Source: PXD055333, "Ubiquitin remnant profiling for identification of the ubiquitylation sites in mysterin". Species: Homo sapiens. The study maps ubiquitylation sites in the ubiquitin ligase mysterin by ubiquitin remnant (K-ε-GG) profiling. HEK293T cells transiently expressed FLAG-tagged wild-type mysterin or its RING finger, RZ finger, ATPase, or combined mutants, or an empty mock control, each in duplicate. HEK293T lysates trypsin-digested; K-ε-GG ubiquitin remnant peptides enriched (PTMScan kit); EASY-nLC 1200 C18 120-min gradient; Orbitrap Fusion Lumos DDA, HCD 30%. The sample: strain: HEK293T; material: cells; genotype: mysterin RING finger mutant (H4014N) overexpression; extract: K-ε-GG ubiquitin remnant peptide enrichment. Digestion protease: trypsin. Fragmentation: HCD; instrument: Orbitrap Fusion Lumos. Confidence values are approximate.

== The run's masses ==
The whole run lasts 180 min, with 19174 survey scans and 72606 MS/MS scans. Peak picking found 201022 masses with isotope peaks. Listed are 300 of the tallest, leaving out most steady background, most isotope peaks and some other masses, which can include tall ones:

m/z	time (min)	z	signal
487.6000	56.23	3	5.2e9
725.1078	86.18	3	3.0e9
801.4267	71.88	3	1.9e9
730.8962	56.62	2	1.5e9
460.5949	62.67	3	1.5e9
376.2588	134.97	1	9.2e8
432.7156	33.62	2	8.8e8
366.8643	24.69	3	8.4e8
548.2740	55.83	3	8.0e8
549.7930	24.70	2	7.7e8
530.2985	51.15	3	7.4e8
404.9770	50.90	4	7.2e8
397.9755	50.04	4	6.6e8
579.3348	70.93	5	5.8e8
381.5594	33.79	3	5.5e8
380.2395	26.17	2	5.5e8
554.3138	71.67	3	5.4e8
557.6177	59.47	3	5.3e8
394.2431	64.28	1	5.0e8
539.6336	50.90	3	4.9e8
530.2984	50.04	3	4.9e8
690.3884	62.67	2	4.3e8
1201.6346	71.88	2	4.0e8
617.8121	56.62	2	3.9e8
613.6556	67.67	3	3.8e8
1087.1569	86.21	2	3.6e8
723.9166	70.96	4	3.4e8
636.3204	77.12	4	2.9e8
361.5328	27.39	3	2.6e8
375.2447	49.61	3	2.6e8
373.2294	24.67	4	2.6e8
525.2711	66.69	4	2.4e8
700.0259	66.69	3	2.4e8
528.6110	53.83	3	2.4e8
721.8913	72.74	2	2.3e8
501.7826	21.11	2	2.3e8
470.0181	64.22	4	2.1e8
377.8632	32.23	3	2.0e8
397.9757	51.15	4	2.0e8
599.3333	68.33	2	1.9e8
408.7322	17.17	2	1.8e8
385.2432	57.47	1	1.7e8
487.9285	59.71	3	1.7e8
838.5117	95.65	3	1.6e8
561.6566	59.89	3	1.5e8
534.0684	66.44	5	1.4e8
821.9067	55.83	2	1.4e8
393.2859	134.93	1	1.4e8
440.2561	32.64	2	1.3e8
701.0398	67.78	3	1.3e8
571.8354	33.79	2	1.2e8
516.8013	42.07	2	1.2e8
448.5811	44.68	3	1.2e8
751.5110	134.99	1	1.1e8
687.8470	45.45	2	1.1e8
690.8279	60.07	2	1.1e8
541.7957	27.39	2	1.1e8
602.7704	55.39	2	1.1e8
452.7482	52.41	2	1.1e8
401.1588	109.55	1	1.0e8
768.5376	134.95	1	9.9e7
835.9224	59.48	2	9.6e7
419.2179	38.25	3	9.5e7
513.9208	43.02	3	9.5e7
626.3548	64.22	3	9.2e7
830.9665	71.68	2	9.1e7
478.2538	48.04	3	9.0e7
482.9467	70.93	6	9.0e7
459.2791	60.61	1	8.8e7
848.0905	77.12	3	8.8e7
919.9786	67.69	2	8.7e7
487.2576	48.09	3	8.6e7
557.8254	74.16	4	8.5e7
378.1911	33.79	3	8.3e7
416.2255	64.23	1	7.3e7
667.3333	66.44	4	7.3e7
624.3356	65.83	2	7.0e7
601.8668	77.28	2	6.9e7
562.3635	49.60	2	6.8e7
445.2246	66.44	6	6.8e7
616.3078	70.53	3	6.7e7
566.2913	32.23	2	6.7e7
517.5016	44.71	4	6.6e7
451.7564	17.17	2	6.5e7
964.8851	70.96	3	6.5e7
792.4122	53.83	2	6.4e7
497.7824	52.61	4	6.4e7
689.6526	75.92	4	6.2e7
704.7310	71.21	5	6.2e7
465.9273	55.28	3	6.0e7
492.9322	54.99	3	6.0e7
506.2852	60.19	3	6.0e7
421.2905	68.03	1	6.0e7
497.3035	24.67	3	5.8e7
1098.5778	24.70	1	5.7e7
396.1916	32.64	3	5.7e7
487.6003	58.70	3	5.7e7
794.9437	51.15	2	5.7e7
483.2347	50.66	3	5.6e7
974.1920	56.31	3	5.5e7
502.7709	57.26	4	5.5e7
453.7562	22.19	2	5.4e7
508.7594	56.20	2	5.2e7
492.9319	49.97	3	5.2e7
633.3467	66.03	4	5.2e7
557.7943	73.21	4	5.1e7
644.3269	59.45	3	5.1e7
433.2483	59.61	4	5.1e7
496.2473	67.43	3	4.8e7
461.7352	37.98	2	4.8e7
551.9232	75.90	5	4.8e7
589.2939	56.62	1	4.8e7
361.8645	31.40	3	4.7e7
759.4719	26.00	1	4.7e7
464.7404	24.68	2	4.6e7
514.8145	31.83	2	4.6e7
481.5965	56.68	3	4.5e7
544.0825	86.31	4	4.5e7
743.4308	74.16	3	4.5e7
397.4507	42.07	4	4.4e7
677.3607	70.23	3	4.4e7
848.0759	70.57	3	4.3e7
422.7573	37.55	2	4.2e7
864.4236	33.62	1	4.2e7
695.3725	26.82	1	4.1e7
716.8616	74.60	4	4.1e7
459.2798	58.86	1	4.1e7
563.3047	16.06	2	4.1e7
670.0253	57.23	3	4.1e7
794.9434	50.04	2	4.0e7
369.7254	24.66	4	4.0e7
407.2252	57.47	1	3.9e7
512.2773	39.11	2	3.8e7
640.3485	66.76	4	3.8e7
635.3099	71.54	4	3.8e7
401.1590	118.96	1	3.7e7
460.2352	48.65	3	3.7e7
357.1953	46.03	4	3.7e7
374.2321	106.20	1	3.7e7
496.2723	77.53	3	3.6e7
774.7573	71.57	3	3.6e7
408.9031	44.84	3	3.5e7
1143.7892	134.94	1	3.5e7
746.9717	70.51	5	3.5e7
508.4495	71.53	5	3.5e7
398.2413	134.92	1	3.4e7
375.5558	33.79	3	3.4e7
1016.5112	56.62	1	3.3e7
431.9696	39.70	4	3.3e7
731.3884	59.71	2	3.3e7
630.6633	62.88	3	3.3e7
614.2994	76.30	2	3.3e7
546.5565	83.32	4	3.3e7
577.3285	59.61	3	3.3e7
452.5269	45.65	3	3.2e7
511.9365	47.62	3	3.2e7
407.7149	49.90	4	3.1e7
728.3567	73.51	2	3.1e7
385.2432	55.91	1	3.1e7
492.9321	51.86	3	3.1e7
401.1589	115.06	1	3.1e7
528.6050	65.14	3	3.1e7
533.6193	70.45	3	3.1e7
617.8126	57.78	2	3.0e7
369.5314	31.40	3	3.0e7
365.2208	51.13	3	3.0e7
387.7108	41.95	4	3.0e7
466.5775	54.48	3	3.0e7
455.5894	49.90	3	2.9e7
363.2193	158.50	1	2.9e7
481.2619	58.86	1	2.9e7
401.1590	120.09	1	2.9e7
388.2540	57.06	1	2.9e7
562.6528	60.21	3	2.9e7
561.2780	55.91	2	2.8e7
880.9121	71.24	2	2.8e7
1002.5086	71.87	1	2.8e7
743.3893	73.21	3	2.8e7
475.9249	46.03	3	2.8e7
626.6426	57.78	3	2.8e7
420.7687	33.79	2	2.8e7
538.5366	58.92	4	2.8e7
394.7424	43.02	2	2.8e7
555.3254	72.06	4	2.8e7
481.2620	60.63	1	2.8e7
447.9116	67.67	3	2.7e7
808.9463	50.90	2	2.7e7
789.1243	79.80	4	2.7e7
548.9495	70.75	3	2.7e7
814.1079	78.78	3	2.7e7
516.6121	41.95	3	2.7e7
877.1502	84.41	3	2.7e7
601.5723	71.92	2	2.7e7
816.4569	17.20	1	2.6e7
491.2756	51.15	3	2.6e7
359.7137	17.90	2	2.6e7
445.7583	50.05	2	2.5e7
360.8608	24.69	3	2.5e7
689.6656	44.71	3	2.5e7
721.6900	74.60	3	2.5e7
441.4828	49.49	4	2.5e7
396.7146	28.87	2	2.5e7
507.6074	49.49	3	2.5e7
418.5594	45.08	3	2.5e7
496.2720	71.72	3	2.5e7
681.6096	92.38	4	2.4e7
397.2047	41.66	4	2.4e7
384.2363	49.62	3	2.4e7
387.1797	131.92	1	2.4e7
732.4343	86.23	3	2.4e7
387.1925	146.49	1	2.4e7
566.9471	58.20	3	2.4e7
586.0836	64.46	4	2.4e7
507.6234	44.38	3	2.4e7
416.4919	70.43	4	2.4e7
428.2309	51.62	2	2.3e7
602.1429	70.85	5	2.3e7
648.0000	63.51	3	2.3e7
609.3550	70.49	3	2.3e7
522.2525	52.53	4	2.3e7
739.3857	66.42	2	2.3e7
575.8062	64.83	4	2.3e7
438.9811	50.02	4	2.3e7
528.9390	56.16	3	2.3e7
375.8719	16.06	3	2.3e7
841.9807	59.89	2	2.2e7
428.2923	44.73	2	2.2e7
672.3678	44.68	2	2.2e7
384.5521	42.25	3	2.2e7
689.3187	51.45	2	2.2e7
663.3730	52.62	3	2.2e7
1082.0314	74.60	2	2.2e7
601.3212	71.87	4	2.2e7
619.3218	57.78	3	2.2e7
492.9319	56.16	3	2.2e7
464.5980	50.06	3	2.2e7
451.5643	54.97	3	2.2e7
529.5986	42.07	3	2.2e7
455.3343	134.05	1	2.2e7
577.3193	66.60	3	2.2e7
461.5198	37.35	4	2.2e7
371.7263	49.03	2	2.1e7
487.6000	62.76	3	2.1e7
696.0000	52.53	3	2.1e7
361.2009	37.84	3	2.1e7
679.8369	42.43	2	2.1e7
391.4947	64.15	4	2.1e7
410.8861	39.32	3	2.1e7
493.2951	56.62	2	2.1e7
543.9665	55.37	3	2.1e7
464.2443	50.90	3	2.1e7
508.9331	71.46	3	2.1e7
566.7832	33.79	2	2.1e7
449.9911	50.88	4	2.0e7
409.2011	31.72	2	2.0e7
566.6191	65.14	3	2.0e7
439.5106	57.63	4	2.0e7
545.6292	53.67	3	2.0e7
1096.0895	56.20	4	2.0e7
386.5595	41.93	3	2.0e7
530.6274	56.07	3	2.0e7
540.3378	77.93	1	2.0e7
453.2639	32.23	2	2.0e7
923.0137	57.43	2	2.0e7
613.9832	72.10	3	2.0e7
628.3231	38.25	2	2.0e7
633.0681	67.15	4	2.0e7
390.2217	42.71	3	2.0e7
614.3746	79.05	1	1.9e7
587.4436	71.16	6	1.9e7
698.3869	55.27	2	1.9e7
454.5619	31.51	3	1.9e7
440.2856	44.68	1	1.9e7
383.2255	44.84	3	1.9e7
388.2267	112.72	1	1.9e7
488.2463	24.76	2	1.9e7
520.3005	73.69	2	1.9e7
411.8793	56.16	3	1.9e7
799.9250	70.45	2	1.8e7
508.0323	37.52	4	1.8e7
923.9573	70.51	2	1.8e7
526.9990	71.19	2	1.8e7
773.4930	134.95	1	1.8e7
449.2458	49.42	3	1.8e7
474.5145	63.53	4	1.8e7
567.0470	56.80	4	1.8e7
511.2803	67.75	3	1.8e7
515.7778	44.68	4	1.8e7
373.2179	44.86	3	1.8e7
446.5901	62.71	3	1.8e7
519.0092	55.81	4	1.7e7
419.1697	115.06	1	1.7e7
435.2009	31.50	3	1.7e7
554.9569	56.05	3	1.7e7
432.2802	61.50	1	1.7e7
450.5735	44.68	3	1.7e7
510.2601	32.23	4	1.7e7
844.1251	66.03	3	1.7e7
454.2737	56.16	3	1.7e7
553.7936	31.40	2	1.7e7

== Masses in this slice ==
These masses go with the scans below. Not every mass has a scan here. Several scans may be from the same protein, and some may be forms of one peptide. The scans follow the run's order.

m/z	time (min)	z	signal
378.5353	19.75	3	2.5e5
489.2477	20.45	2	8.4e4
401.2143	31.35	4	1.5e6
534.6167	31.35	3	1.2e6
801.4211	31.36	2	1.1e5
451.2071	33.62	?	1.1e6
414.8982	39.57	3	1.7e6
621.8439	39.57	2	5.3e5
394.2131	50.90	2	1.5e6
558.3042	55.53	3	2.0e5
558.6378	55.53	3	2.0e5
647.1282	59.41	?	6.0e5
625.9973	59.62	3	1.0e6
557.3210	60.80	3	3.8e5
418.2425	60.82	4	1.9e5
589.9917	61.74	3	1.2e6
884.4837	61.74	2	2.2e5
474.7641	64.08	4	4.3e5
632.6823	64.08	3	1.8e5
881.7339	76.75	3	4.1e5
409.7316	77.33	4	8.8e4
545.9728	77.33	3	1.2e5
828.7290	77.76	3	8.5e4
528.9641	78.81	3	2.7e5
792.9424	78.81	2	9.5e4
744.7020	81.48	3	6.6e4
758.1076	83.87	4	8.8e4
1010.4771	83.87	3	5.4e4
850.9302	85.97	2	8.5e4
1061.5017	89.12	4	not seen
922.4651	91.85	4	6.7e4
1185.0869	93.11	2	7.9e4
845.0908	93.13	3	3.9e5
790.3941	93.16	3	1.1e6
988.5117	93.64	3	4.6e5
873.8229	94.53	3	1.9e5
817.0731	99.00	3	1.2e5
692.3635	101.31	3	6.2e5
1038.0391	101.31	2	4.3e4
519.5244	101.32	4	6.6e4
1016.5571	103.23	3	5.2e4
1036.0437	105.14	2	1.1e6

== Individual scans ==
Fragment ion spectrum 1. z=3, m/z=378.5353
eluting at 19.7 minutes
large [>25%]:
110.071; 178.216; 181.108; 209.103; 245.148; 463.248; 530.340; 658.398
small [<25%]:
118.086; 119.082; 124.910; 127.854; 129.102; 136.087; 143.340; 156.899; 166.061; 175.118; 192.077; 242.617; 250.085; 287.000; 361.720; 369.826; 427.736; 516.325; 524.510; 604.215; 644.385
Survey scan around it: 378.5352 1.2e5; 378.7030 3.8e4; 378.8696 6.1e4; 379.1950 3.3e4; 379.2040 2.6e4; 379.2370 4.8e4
Annotation: 175.118 (y1 +R); 245.148 (y4^2 +TGR); 427.736 (y7^2 +HLD); 463.248 (y8^2 +A); 209.103 (b2 +AH); 181.108 (a2); 110.071 (H immonium)
Match: AHAHLDTGRR (prob. 90%)
Source protein: Neutral alpha-glucosidase AB (GANAB, Q14697)

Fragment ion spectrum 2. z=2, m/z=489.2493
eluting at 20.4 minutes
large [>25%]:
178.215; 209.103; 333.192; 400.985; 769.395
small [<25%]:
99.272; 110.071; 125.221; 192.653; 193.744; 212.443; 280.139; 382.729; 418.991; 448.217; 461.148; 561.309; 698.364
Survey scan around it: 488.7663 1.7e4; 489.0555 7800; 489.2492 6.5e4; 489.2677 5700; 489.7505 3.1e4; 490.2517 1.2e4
Annotation: 333.192 (y3 +TGR); 448.217 (y4 +D); 561.309 (y5 +L); 698.364 (y6 +H); 769.395 (y7 +A); 209.103 (b2 +AH); 280.139 (b3 +A); 110.071 (H immonium)
Match: AHAHLDTGR (prob. 99%)
Source protein: Neutral alpha-glucosidase AB (GANAB, Q14697)

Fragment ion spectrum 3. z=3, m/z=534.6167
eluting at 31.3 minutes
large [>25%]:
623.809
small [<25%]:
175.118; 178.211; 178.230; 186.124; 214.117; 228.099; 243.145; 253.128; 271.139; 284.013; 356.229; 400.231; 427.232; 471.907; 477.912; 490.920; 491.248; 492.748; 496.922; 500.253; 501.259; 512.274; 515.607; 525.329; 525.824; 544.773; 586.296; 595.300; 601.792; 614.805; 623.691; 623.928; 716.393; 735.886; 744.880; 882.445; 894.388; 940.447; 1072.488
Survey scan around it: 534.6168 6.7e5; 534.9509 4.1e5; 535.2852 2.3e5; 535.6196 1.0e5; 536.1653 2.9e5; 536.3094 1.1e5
Annotation: 175.118 (y1 +R); 400.231 (y3 +PQ); 501.259 (y9^2); 544.773 (y10^2 +S); 595.300 (y11^2 +T); 623.809 (y12^2 +G); 744.880 (y13^2 +K(+114.04)); 496.922 (y13^3); 356.229 (b2 +LK(+114.04)); 492.748 (y9-NH3^2); 586.296 (y11-H2O^2); 614.805 (y12-H2O^2)
Match: LK(+114.04)GTSPSSSSRPQR (prob. 99%)
Source protein: Nuclear pore complex protein Nup93 (NUP93, Q8N1F7)

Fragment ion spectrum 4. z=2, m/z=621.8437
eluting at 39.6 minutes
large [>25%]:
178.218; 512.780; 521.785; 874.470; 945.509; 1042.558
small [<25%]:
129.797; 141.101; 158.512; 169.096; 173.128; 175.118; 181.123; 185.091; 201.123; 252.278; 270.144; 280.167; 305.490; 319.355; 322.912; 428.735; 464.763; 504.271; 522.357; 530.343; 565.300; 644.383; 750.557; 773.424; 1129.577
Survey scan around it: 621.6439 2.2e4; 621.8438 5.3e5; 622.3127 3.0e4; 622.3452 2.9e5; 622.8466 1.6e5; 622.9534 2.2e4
Annotation: 175.118 (y1 +R); 530.343 (y3 +K(+114.04)L); 644.383 (y4 +N); 773.424 (y5 +E); 874.470 (y6 +T); 945.509 (y7 +A); 1042.558 (y8 +P); 521.785 (y8^2); 565.300 (y9^2 +S); 201.123 (b2 +LS); 428.735 (y6-H2O^2); 512.780 (y8-H2O^2); 280.167 (b3-H2O); 173.128 (a2); 141.101 (int. PA-CO); 169.096 (int. PA); 185.091 (int. SP); 270.144 (int. PAT)
Match: LSPATENK(+114.04)LR (prob. 99%)
Source protein: Nuclear pore complex protein Nup93 (NUP93, Q8N1F7)

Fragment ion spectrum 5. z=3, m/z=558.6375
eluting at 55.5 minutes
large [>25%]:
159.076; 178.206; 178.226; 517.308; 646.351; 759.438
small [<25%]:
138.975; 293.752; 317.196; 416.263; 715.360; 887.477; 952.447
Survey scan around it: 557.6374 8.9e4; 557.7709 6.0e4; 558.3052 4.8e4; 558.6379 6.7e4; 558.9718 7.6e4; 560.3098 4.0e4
Annotation: 317.196 (y3 +AAR); 416.263 (y4 +V); 517.308 (y5 +T); 646.351 (y6 +E); 759.438 (y7 +L); 159.076 (b2 +SA)
Match: SAAQSVK(+114.04)QLETVAAR at M+1 (prob. 90%)
Source protein: Intraflagellar transport protein 172 homolog (IFT172, Q9UG01)

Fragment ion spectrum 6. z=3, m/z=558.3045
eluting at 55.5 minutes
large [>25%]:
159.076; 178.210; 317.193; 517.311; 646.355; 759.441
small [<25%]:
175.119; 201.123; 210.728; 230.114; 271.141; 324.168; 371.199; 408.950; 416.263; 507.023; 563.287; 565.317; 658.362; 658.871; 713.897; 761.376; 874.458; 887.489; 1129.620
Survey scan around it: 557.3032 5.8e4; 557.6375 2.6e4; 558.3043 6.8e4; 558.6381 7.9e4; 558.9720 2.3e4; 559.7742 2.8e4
Annotation: 175.119 (y1 +R); 317.193 (y3 +AA); 416.263 (y4 +V); 517.311 (y5 +T); 646.355 (y6 +E); 759.441 (y7 +L); 887.489 (y8 +Q); 1129.620 (y9 +K(+114.04)); 565.317 (y9^2); 658.362 (y11^2 +SV); 159.076 (b2 +SA); 230.114 (b3 +A); 713.897 (y12-NH3^2); 201.123 (int. TV); 271.141 (int. AAQ)
Match: SAAQSVK(+114.04)QLETVAAR (prob. 99%)
Source protein: Intraflagellar transport protein 172 homolog (IFT172, Q9UG01)

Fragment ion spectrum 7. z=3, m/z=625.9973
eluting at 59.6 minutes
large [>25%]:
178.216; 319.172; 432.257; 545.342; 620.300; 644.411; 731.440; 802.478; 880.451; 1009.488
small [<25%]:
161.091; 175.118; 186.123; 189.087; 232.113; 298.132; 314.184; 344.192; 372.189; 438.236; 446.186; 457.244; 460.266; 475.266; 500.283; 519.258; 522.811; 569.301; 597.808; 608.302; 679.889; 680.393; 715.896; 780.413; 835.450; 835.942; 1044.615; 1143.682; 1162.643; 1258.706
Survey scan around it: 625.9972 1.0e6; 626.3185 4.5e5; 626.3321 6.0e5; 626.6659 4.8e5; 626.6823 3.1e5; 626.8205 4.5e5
Annotation: 175.118 (y1 +R); 319.172 (y3 +GS); 432.257 (y4 +L); 545.342 (y5 +L); 644.411 (y6 +V); 731.440 (y7 +S); 802.478 (y8 +A); 1044.615 (y9 +K(+114.04)); 522.811 (y9^2); 1143.682 (y10 +V); 1258.706 (y11 +D); 715.896 (y13^2 +TA); 780.413 (y14^2 +E); 189.087 (b2 +TS); 446.186 (b4 +QE); 835.450 (y15-H2O^2); 835.942 (y15-NH3^2); 161.091 (a2); 314.184 (int. K(+114.04)A); 500.283 (int. VK(+114.04)AS)
Match: TSQETADVK(+114.04)ASVLLGSR (prob. 99%)
Source protein: Nuclear pore complex protein Nup93 (NUP93, Q8N1F7)

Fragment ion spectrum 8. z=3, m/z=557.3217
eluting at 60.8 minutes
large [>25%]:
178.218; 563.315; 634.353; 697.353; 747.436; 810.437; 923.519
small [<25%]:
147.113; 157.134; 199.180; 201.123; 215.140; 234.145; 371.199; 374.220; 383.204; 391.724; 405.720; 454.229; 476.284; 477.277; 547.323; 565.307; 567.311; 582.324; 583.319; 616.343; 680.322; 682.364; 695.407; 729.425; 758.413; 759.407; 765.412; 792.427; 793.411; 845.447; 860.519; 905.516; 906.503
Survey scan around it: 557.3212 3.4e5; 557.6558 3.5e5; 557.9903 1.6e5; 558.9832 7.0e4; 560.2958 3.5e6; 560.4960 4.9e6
Annotation: 147.113 (y1 +K); 234.145 (y2 +S); 476.284 (y3 +K(+114.04)); 563.315 (y4 +S); 634.353 (y5 +A); 747.436 (y6 +L); 374.220 (y6^2); 860.519 (y7 +L); 697.353 (b6); 810.437 (b7 +L); 405.720 (b7^2); 923.519 (b8 +L); 616.343 (y5-H2O); 729.425 (y6-H2O); 680.322 (b6-NH3); 792.427 (b7-H2O); 793.411 (b7-NH3); 905.516 (b8-H2O); 201.123 (a2); 454.229 (int. PENL); 567.311 (int. PENLL)
Match: DLKPENLLLASK(+114.04)SK (prob. 99%)
Source protein: Calcium/calmodulin-dependent protein kinase type II subunit delta (CAMK2D, Q13557)

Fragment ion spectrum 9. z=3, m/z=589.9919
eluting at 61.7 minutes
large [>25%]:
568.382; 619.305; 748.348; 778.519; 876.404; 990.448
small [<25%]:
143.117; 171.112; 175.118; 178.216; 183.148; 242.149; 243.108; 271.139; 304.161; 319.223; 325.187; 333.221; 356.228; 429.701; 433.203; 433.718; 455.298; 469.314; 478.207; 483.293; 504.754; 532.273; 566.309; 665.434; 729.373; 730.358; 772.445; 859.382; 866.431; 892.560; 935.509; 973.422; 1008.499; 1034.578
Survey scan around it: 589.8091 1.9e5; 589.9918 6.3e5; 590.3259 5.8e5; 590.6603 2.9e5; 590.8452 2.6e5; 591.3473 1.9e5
Annotation: 175.118 (y1 +R); 304.161 (y2 +E); 433.203 (y3 +E); 532.273 (y4 +V); 619.305 (y5 +S); 748.348 (y6 +E); 876.404 (y7 +Q); 990.448 (y8 +N); 356.228 (b2 +LK(+114.04)); 469.314 (b3 +L); 568.382 (b4 +V); 665.434 (b5 +P); 333.221 (b5^2); 778.519 (b6 +L); 892.560 (b7 +N); 859.382 (y7-NH3); 429.701 (y7-H2O^2); 973.422 (y8-NH3); 243.108 (int. NQ); 325.187 (int. PLN); 455.298 (int. K(+114.04)LV)
Match: LK(+114.04)LVPLNQESVEER (prob. 99%)
Source protein: Nuclear pore complex protein Nup93 (NUP93, Q8N1F7)
Looks chimeric with: GLAAHYFFPR (2+), giving 171.112 (b2); 242.149 (b3); 566.309 (y4); 729.373 (y5); 866.431 (y6); 1008.499 (y8)

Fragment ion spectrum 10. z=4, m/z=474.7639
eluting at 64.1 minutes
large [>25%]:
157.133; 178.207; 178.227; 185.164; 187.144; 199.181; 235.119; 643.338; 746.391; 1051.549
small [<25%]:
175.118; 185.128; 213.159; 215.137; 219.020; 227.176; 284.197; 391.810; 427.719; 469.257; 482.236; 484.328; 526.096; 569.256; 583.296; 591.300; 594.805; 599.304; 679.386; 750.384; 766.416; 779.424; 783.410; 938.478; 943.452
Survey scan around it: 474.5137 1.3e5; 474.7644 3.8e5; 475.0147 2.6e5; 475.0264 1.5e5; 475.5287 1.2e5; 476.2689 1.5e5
Annotation: 175.118 (y1 +R); 482.236 (y4 +SGY); 938.478 (y7 +K(+114.04)VD); 1051.549 (y8 +I); 594.805 (y9^2 +H); 643.338 (y10^2 +P); 750.384 (y12^2 +VD); 213.159 (b2 +LV); 284.197 (b3 +A); 185.164 (a2)
Match: LVAIVDPHIK(+114.04)VDSGYR (prob. 99%)
Source protein: Neutral alpha-glucosidase AB (GANAB, Q14697)

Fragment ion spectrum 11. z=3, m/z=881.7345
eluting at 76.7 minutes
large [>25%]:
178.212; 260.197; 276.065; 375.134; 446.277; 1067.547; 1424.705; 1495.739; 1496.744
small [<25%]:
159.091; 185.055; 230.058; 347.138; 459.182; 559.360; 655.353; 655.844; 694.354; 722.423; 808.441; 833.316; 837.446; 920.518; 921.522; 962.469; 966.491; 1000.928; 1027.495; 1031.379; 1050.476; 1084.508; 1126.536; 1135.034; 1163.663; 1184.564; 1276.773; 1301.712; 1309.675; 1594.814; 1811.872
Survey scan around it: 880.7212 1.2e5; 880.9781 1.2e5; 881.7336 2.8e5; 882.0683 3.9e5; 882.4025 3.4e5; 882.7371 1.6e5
Annotation: 260.197 (y2 +LK); 446.277 (y3 +W); 559.360 (y4 +L); 722.423 (y5 +Y); 837.446 (y6 +D); 966.491 (y7 +E); 1067.547 (y8 +T); 1309.675 (y9 +K(+114.04)); 1424.705 (y10 +D); 1495.739 (y11 +A); 1594.814 (y12 +V); 1084.508 (y17^2); 1135.034 (y18^2 +T); 1184.564 (y19^2 +V); 276.065 (b2 +C(+57.02)D); 375.134 (b3 +V); 833.316 (b7); 1126.536 (y18-NH3^2); 1031.379 (b9-H2O); 347.138 (a3); 459.182 (int. TDNQ); 159.091 (W immonium); 1496.744 (y11 isotope)
Match: C(+57.02)DVTDNQSEVADK(+114.04)TEDYLWLK (prob. 99%)
Source protein: Nuclear pore complex protein Nup93 (NUP93, Q8N1F7)

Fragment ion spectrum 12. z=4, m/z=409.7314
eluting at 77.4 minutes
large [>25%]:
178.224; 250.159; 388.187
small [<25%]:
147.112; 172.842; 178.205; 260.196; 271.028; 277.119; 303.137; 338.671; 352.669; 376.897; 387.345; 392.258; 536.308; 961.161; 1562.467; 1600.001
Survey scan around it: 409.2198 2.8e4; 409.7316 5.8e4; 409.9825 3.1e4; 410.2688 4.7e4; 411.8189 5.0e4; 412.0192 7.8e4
Annotation: 147.112 (y1 +K); 260.196 (y2 +L); 536.308 (y4 +FE); 303.137 (b5^2); 352.669 (b6^2 +V); 388.187 (b7^2 +A)
Match: C(+57.02)HAVHVALVLFELK (prob. 90%)
Source protein: Nuclear pore complex protein Nup93 (NUP93, Q8N1F7)

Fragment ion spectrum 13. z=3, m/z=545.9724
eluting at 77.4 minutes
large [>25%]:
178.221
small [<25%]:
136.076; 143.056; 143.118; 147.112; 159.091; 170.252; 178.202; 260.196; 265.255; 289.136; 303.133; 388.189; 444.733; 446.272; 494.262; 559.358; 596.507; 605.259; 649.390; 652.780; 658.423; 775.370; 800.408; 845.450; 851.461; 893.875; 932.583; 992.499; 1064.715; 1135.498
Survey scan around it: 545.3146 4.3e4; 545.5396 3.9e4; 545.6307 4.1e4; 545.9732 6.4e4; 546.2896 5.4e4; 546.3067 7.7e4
The same neutral mass as scan 12, at another charge and at about the same time. The peaks in common include that scan's b5^2, b7^2, y1 and y2.
Annotation: 147.112 (y1 +K); 260.196 (y2 +L); 649.390 (y5 +LFE); 932.583 (y8 +ALV); 605.259 (b5); 303.133 (b5^2); 775.370 (b7 +VA); 388.189 (b7^2); 444.733 (b8^2 +L); 494.262 (b9^2 +V)
Match: C(+57.02)HAVHVALVLFELK (prob. 99%)
Source protein: Nuclear pore complex protein Nup93 (NUP93, Q8N1F7)

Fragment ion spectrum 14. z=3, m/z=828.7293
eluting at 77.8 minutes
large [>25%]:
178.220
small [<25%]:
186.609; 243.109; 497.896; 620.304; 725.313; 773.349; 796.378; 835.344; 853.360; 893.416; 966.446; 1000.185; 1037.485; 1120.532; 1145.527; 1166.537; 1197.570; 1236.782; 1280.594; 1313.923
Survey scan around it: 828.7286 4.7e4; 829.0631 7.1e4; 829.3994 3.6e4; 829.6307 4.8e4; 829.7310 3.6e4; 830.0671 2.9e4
Annotation: 725.313 (y5); 853.360 (y6 +Q); 966.446 (y7 +L); 1037.485 (y8 +A); 1166.537 (y9 +E); 796.378 (y13^2); 893.416 (b6); 835.344 (y6-H2O); 620.304 (int. K(+114.04)DYV)
Match: IC(+57.02)K(+114.04)DYVPSQLEALQEEYER (prob. 90%)
Source protein: Intraflagellar transport protein 172 homolog (IFT172, Q9UG01)

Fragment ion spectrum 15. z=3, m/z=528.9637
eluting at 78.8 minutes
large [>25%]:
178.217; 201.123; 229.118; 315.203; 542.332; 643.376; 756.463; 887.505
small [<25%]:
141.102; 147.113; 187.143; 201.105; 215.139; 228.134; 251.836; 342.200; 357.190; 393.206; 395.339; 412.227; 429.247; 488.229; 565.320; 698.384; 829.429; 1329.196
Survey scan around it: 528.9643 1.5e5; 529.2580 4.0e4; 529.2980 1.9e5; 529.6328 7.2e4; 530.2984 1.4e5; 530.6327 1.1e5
Annotation: 147.113 (y1 +K); 315.203 (y3 +PA); 429.247 (y4 +N); 542.332 (y5 +I); 643.376 (y6 +T); 756.463 (y7 +L); 887.505 (y8 +M); 565.320 (y9^2 +K(+114.04)); 229.118 (b2 +DL); 342.200 (b3 +I); 698.384 (b5 +NK(+114.04)); 829.429 (b6 +M); 201.123 (a2); 187.143 (int. LT-CO); 215.139 (int. LT); 228.134 (int. IN); 357.190 (int. NK(+114.04)); 488.229 (int. NK(+114.04)M)
Match: DLINK(+114.04)MLTINPAK (prob. 99%)
Source protein: Calcium/calmodulin-dependent protein kinase type II subunit delta (CAMK2D, Q13557)

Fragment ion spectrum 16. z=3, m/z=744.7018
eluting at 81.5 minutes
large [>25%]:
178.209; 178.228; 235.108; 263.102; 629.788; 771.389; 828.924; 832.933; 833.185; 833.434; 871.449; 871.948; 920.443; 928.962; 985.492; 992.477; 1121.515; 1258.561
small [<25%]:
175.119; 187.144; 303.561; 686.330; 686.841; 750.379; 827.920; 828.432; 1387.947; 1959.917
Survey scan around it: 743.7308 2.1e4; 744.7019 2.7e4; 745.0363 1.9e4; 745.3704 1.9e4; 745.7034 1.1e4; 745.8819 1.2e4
Annotation: 175.119 (y1 +R); 750.379 (y5); 992.477 (y7 +QN); 1121.515 (y8 +E); 1258.561 (y9 +H); 629.788 (y9^2); 686.330 (y10^2 +L); 771.389 (y12^2 +GL); 827.920 (y13^2 +L); 871.449 (y14^2 +S); 928.962 (y15^2 +D); 985.492 (y16^2 +I); 263.102 (b2 +DF); 920.443 (y15-NH3^2); 235.108 (a2); 871.948 (y14^2 isotope)
Match: DFIDSLGLLHEQNMAK(+114.04)MR (prob. 99%)
Source protein: Eukaryotic translation initiation factor 3 subunit M (EIF3M, Q7L2H7)

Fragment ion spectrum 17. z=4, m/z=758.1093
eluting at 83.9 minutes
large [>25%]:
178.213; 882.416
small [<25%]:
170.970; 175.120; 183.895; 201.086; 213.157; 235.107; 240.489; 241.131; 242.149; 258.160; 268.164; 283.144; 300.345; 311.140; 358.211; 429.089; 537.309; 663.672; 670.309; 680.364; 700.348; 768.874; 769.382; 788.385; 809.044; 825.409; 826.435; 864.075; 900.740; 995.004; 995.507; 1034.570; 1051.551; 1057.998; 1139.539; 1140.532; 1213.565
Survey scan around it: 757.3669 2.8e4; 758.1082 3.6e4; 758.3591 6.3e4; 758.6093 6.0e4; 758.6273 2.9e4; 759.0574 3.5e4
Annotation: 175.120 (y1 +R); 882.416 (y7); 1057.998 (y16^2); 1139.539 (y17^2 +Y); 809.044 (y18^3 +F); 201.086 (b2 +EA); 788.385 (b12^2); 283.144 (y4-NH3^2)
Match: EALQYFYFLRDEK(+114.04)DSQGENM(+15.99)FLR (prob. 90%)
Source protein: Nuclear pore complex protein Nup93 (NUP93, Q8N1F7)

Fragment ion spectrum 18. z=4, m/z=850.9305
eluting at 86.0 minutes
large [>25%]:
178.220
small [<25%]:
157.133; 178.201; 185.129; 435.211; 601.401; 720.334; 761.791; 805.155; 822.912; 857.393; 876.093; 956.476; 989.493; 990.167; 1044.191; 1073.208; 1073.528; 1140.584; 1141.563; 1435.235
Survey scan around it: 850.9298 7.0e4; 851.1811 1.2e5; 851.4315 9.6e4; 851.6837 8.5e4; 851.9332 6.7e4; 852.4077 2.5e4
Annotation: 720.334 (y6); 857.393 (y7 +H); 1140.584 (y10 +GLL); 956.476 (y23^3); 989.493 (y24^3 +V); 185.129 (b2 +LA); 157.133 (a2)
Match: LASYVK(+114.04)FYQNNKDFIDSLGLLHEQNMAK (prob. 30%); alternatively LASYVKFYQNNK(+114.04)DFIDSLGLLHEQNMAK (prob. 30%)
Source protein: Eukaryotic translation initiation factor 3 subunit M (EIF3M, Q7L2H7), if the peptide is right

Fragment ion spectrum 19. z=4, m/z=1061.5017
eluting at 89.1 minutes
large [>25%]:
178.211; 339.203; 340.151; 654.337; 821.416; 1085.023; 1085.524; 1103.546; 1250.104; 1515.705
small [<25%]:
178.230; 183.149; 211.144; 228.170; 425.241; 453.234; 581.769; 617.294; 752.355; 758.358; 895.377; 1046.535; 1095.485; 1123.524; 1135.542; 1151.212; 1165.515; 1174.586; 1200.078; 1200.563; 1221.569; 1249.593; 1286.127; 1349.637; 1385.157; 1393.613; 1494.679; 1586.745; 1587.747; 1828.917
Annotation: 821.416 (y7); 1046.535 (y9 +PQ); 1103.546 (y10 +G); 1174.586 (y11 +A); 1515.705 (y14 +PED); 758.358 (y14^2); 1586.745 (y15 +A); 1085.023 (y19^2); 1135.542 (y20^2 +T); 1200.078 (y21^2 +E); 1249.593 (y22^2 +V); 1221.569 (y35^3); 340.151 (b3 +(+42.01)-AEP); 453.234 (b4 +L); 1085.524 (y10-H2O); 1200.563 (b12-H2O); 425.241 (a4); 183.149 (int. PL-CO); 211.144 (int. PL); 339.203 (int. PLQ); 654.337 (int. PGWK(+114.04)A); 1250.104 (y22^2 isotope); 1587.747 (y15 isotope)
Match: (+42.01)-AEPLQPDPGAAEDAAAQAVETPGWK(+114.04)APEDAGPQPGSYEIR (prob. 90%)
Source protein: Heme-binding protein 2 (HEBP2, Q9Y5Z4)

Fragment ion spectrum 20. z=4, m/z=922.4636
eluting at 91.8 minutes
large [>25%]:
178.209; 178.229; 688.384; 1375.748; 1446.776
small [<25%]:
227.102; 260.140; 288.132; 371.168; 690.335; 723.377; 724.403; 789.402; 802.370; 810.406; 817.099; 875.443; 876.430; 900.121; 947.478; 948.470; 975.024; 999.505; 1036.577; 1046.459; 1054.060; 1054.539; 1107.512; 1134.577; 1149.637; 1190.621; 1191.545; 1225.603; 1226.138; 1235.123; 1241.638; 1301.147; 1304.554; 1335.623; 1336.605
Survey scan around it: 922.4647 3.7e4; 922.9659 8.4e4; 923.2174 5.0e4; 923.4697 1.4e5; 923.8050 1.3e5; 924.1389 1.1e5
Annotation: 690.335 (y6); 789.402 (y7 +V); 876.430 (y8 +S); 947.478 (y9 +A); 1107.512 (y10 +C(+57.02)); 1335.623 (y12 +DL)
Match: QIYIYNEK(+114.04)IVN(+0.98)GHLQPNLVDLC(+57.02)ASVAELDDK (prob. 40%); alternatively QIYIYN(+0.98)EK(+114.04)IVNGHLQPNLVDLC(+57.02)ASVAELDDK (prob. 10%); alternatively QIYIYNEK(+114.04)IVNGHLQPN(+0.98)LVDLC(+57.02)ASVAELDDK (prob. 5%)
Source protein: Nuclear pore complex protein Nup93 (NUP93, Q8N1F7), if the peptide is right

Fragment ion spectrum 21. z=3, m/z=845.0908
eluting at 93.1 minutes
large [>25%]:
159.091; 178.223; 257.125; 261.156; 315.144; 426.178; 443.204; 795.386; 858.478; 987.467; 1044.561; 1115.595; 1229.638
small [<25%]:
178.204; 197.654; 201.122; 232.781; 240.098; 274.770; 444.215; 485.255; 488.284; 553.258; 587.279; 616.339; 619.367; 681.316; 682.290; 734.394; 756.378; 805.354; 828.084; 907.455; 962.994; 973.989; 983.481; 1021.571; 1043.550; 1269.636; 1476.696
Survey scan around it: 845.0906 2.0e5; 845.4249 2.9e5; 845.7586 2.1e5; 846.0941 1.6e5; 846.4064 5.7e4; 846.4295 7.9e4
Annotation: 261.156 (y2 +NK); 488.284 (y4 +NL); 616.339 (y5 +Q); 858.478 (y6 +K(+114.04)); 1044.561 (y7 +W); 1115.595 (y8 +A); 1229.638 (y9 +N); 257.125 (b2 +QQ); 443.204 (b3 +W); 240.098 (b2-NH3); 426.178 (b3-NH3); 553.258 (b4-H2O); 681.316 (b5-H2O); 682.290 (b5-NH3); 795.386 (b6-NH3); 315.144 (int. QW); 159.091 (W immonium)
Match: QQWQQLYDTLNAWK(+114.04)QNLNK (prob. 99%)
Source protein: Eukaryotic translation initiation factor 3 subunit M (EIF3M, Q7L2H7)

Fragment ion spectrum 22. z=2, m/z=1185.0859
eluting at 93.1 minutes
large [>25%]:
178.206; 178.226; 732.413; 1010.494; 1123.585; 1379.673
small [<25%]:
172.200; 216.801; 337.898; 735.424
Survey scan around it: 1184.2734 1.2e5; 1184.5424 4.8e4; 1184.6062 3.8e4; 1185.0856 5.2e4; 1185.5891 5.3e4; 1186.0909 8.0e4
Annotation: 732.413 (y6); 1010.494 (y8 +YD); 1123.585 (y9 +L); 1379.673 (y11 +QQ)
Match: TFGK(+114.04)QQWQQLYDTLNAWK (prob. 60%)
Source protein: Eukaryotic translation initiation factor 3 subunit M (EIF3M, Q7L2H7), if the peptide is right

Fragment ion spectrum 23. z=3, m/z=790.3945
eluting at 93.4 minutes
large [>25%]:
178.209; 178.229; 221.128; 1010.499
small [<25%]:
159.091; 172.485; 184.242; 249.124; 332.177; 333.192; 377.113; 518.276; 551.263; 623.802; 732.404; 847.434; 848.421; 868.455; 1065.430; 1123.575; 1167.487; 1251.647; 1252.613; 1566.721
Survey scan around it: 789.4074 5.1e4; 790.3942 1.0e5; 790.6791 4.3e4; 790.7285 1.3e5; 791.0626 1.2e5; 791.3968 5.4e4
Annotation: 333.192 (y2 +WK); 518.276 (y4 +NA); 732.404 (y6 +TL); 847.434 (y7 +D); 1010.499 (y8 +Y); 1123.575 (y9 +L); 1251.647 (y10 +Q); 249.124 (b2 +TF); 623.802 (b9^2); 551.263 (b8-NH3^2); 221.128 (a2); 159.091 (W immonium)
Match: TFGK(+114.04)QQWQQLYDTLNAWK (prob. 90%)
Source protein: Eukaryotic translation initiation factor 3 subunit M (EIF3M, Q7L2H7)

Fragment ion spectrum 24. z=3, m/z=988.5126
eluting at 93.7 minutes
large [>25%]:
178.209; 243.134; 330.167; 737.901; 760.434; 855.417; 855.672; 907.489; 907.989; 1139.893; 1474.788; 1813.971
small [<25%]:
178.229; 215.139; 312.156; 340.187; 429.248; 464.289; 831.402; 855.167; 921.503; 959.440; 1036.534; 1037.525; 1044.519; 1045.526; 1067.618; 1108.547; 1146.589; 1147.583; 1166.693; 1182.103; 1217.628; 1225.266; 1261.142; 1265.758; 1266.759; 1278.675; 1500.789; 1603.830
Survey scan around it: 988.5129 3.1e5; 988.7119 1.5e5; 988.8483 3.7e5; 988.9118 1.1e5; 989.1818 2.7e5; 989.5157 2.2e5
Annotation: 464.289 (y4); 921.503 (y8); 1036.534 (y9 +D); 1278.675 (y10 +K(+114.04)); 1474.788 (y12 +PV); 737.901 (y12^2); 1603.830 (y13 +E); 1813.971 (y15 +PL); 907.489 (y15^2); 1146.589 (y19^2); 1182.103 (y20^2 +A); 1217.628 (y21^2 +A); 1261.142 (y22^2 +S); 243.134 (b2 +LE); 330.167 (b3 +S); 312.156 (b3-H2O); 215.139 (a2); 340.187 (int. EPL); 907.989 (y15^2 isotope)
Match: LESLSAATTFEPLEPVK(+114.04)DTDIQGFLK (prob. 99%)
Source protein: Nuclear pore complex protein Nup93 (NUP93, Q8N1F7)

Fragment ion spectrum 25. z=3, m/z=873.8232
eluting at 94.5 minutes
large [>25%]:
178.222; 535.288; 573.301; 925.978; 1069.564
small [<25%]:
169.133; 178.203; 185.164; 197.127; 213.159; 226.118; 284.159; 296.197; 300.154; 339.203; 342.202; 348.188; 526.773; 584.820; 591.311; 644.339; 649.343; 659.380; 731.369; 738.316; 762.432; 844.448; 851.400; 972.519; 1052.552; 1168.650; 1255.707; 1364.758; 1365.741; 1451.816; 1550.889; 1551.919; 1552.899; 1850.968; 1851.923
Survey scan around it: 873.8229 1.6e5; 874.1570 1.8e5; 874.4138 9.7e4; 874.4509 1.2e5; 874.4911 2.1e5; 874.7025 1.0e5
Annotation: 348.188 (y3 +SNK); 573.301 (y5 +PQ); 644.339 (y6 +A); 731.369 (y7 +S); 844.448 (y8 +I); 972.519 (y9 +Q); 1069.564 (y10 +P); 535.288 (y10^2); 1168.650 (y11 +V); 584.820 (y11^2); 1364.758 (y13 +PV); 213.159 (b2 +VL); 342.202 (b3 +E); 1255.707 (b10); 1451.816 (b12 +PV); 1550.889 (b13 +V); 1052.552 (y10-NH3); 526.773 (y10-NH3^2); 185.164 (a2); 169.133 (int. PV-CO); 197.127 (int. PV); 226.118 (int. PQ); 284.159 (int. SPV); 296.197 (int. PVV); 339.203 (int. PQI)
Match: VLELMNK(+114.04)LLSPVVPQISAPQSNK (prob. 99%)
Source protein: Nuclear pore complex protein Nup93 (NUP93, Q8N1F7)

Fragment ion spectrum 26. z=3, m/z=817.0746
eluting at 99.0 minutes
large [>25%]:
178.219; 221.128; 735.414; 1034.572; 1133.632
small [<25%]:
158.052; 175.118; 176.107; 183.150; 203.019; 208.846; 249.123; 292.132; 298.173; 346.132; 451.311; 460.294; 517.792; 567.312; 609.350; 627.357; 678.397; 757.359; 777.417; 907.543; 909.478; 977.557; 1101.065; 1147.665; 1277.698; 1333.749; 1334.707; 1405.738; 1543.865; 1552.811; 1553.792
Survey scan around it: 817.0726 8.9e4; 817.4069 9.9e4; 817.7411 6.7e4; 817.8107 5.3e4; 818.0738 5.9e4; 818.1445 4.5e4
Annotation: 175.118 (y1 +R); 460.294 (y4 +SVV); 678.397 (y6 +AF); 735.414 (y7 +G); 977.557 (y8 +K(+114.04)); 1034.572 (y9 +G); 517.792 (y9^2); 1147.665 (y10 +L); 1405.738 (y12 +EE); 1552.811 (y13 +F); 1101.065 (y18^2); 249.123 (b2 +FT); 221.128 (a2)
Match: FTDEYQLFEELGK(+114.04)GAFSVVR (prob. 99%)
Source protein: Calcium/calmodulin-dependent protein kinase type II subunit delta (CAMK2D, Q13557)

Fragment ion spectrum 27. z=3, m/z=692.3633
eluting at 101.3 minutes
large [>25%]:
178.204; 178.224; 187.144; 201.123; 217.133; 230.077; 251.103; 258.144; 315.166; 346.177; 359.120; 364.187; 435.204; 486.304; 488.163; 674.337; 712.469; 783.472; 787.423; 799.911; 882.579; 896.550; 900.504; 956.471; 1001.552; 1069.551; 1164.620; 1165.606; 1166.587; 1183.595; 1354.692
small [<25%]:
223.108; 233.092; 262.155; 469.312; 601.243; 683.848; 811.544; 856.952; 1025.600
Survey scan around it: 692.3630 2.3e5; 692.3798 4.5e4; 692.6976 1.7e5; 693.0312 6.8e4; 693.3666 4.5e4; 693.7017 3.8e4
Annotation: 674.337 (y5); 787.423 (y6 +L); 900.504 (y7 +L); 1001.552 (y8 +T); 1164.620 (y9 +Y); 1354.692 (y10 +W(+3.99)); 799.911 (y12^2 +PF); 251.103 (b2 +YS); 364.187 (b3 +L); 233.092 (b2-H2O); 346.177 (b3-H2O); 223.108 (a2); 435.204 (int. PFW(+3.99))
Match: YSLLPFW(+3.99)YTLLYQAHR (prob. 90%)
Source protein: Neutral alpha-glucosidase AB (GANAB, Q14697)

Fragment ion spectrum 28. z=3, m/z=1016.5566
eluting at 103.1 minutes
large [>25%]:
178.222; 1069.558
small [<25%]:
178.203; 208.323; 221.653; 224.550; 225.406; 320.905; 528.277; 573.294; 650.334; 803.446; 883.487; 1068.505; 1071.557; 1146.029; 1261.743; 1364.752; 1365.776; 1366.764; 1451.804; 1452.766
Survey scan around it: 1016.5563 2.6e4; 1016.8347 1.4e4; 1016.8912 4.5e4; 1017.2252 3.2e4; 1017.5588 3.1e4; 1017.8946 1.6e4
Relative to scan 25, the neutral mass is about 428.20 Da heavier. Recurring here: that scan's y5, y10 and y13.
Annotation: 573.294 (y5); 1069.558 (y10); 1364.752 (y13 +PVV); 1451.804 (y14 +S); 528.277 (b5); 883.487 (b8 +LEL); 1365.776 (y24-NH3^2)
Match: NADKVLELMNK(+114.04)LLSPVVPQISAPQSNK (prob. 60%)
Source protein: Nuclear pore complex protein Nup93 (NUP93, Q8N1F7), if the peptide is right

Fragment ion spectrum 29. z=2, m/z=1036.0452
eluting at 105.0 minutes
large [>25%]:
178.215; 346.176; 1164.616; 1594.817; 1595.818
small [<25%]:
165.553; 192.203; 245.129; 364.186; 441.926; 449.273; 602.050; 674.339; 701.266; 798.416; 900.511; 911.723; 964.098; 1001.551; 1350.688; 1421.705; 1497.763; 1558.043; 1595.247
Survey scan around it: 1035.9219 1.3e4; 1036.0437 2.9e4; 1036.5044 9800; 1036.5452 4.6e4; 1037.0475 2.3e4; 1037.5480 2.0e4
Compared with scan 27, the neutral mass is about 3.99 Da lighter. Recurring here: that scan's b3, y5, y7, y8 and y9. Shifted by that mass: that scan's y10 to 1350.688.
Annotation: 674.339 (y5); 900.511 (y7 +LL); 1001.551 (y8 +T); 1164.616 (y9 +Y); 1350.688 (y10 +W); 1497.763 (y11 +F); 1594.817 (y12 +P); 364.186 (b3 +YSL); 346.176 (b3-H2O); 245.129 (int. PF); 1595.818 (y12 isotope)
Match: YSLLPFWYTLLYQAHR (prob. 99%)
Source protein: Neutral alpha-glucosidase AB (GANAB, Q14697)

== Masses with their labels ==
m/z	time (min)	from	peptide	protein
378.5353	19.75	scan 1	AHAHLDTGRR	GANAB
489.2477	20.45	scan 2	AHAHLDTGR	GANAB
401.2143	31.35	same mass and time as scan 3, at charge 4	LK(+114.04)GTSPSSSSRPQR	NUP93
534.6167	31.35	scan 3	LK(+114.04)GTSPSSSSRPQR	NUP93
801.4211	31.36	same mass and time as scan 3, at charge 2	LK(+114.04)GTSPSSSSRPQR	NUP93
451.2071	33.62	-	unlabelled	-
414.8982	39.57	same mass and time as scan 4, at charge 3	LSPATENK(+114.04)LR	NUP93
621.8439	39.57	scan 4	LSPATENK(+114.04)LR	NUP93
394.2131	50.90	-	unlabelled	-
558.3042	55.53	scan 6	SAAQSVK(+114.04)QLETVAAR	IFT172
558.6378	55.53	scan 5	SAAQSVK(+114.04)QLETVAAR at M+1	IFT172
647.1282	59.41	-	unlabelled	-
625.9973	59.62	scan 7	TSQETADVK(+114.04)ASVLLGSR	NUP93
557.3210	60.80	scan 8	DLKPENLLLASK(+114.04)SK	CAMK2D
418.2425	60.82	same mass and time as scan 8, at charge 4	DLKPENLLLASK(+114.04)SK	CAMK2D
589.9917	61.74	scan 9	LK(+114.04)LVPLNQESVEER	NUP93
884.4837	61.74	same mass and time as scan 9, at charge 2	LK(+114.04)LVPLNQESVEER	NUP93
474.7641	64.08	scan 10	LVAIVDPHIK(+114.04)VDSGYR	GANAB
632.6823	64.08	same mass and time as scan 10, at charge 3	LVAIVDPHIK(+114.04)VDSGYR	GANAB
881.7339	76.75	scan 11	C(+57.02)DVTDNQSEVADK(+114.04)TEDYLWLK	NUP93
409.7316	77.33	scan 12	C(+57.02)HAVHVALVLFELK	NUP93
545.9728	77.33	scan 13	C(+57.02)HAVHVALVLFELK	NUP93
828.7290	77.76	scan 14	IC(+57.02)K(+114.04)DYVPSQLEALQEEYER	IFT172
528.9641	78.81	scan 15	DLINK(+114.04)MLTINPAK	CAMK2D
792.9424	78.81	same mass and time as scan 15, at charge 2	DLINK(+114.04)MLTINPAK	CAMK2D
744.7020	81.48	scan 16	DFIDSLGLLHEQNMAK(+114.04)MR	EIF3M
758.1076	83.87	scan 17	EALQYFYFLRDEK(+114.04)DSQGENM(+15.99)FLR	NUP93
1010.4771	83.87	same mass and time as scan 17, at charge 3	EALQYFYFLRDEK(+114.04)DSQGENM(+15.99)FLR	NUP93
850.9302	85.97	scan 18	LASYVK(+114.04)FYQNNKDFIDSLGLLHEQNMAK (only a guess)	EIF3M, if the peptide is right
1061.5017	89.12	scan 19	(+42.01)-AEPLQPDPGAAEDAAAQAVETPGWK(+114.04)APEDAGPQPGSYEIR	HEBP2
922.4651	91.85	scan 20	QIYIYNEK(+114.04)IVN(+0.98)GHLQPNLVDLC(+57.02)ASVAELDDK (only a guess)	NUP93, if the peptide is right
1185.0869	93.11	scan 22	TFGK(+114.04)QQWQQLYDTLNAWK (uncertain)	EIF3M, if the peptide is right
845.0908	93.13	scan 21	QQWQQLYDTLNAWK(+114.04)QNLNK	EIF3M
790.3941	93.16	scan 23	TFGK(+114.04)QQWQQLYDTLNAWK	EIF3M
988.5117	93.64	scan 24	LESLSAATTFEPLEPVK(+114.04)DTDIQGFLK	NUP93
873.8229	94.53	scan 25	VLELMNK(+114.04)LLSPVVPQISAPQSNK	NUP93
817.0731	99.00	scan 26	FTDEYQLFEELGK(+114.04)GAFSVVR	CAMK2D
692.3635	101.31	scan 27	YSLLPFW(+3.99)YTLLYQAHR	GANAB
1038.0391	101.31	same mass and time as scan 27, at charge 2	YSLLPFW(+3.99)YTLLYQAHR	GANAB
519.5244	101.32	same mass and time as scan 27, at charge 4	YSLLPFW(+3.99)YTLLYQAHR	GANAB
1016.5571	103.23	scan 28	NADKVLELMNK(+114.04)LLSPVVPQISAPQSNK (uncertain)	NUP93, if the peptide is right
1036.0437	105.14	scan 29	YSLLPFWYTLLYQAHR	GANAB

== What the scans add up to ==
- Scans 1, 2, 10, 27 and 29: 4 peptides of Neutral alpha-glucosidase AB (GANAB, Q14697). These scans cover residues 463-478, 675-684 and 705-720 of its 944 residues.
- Scans 3, 4, 7, 9, 11, 12, 13, 17, 24 and 25: 9 peptides of Nuclear pore complex protein Nup93 (NUP93, Q8N1F7). These scans cover residues 51-67, 78-103, 363-372, 397-417, 487-500, 546-568, 638-660, 717-730 and 763-776 of its 819 residues. Scans 20 and 28 may belong here too.
- Scans 5, 6 and 14: 2 peptides of Intraflagellar transport protein 172 homolog (IFT172, Q9UG01). These scans cover residues 1248-1266 and 1545-1559 of its 1749 residues.
- Scans 8, 15 and 26: 3 peptides of Calcium/calmodulin-dependent protein kinase type II subunit delta (CAMK2D, Q13557). These scans cover residues 10-29, 136-149 and 247-259 of its 499 residues.
- Scans 16, 21 and 23: 3 peptides of Eukaryotic translation initiation factor 3 subunit M (EIF3M, Q7L2H7). These scans cover residues 261-278 and 341-363 of its 374 residues. Scans 18 and 22 may belong here too.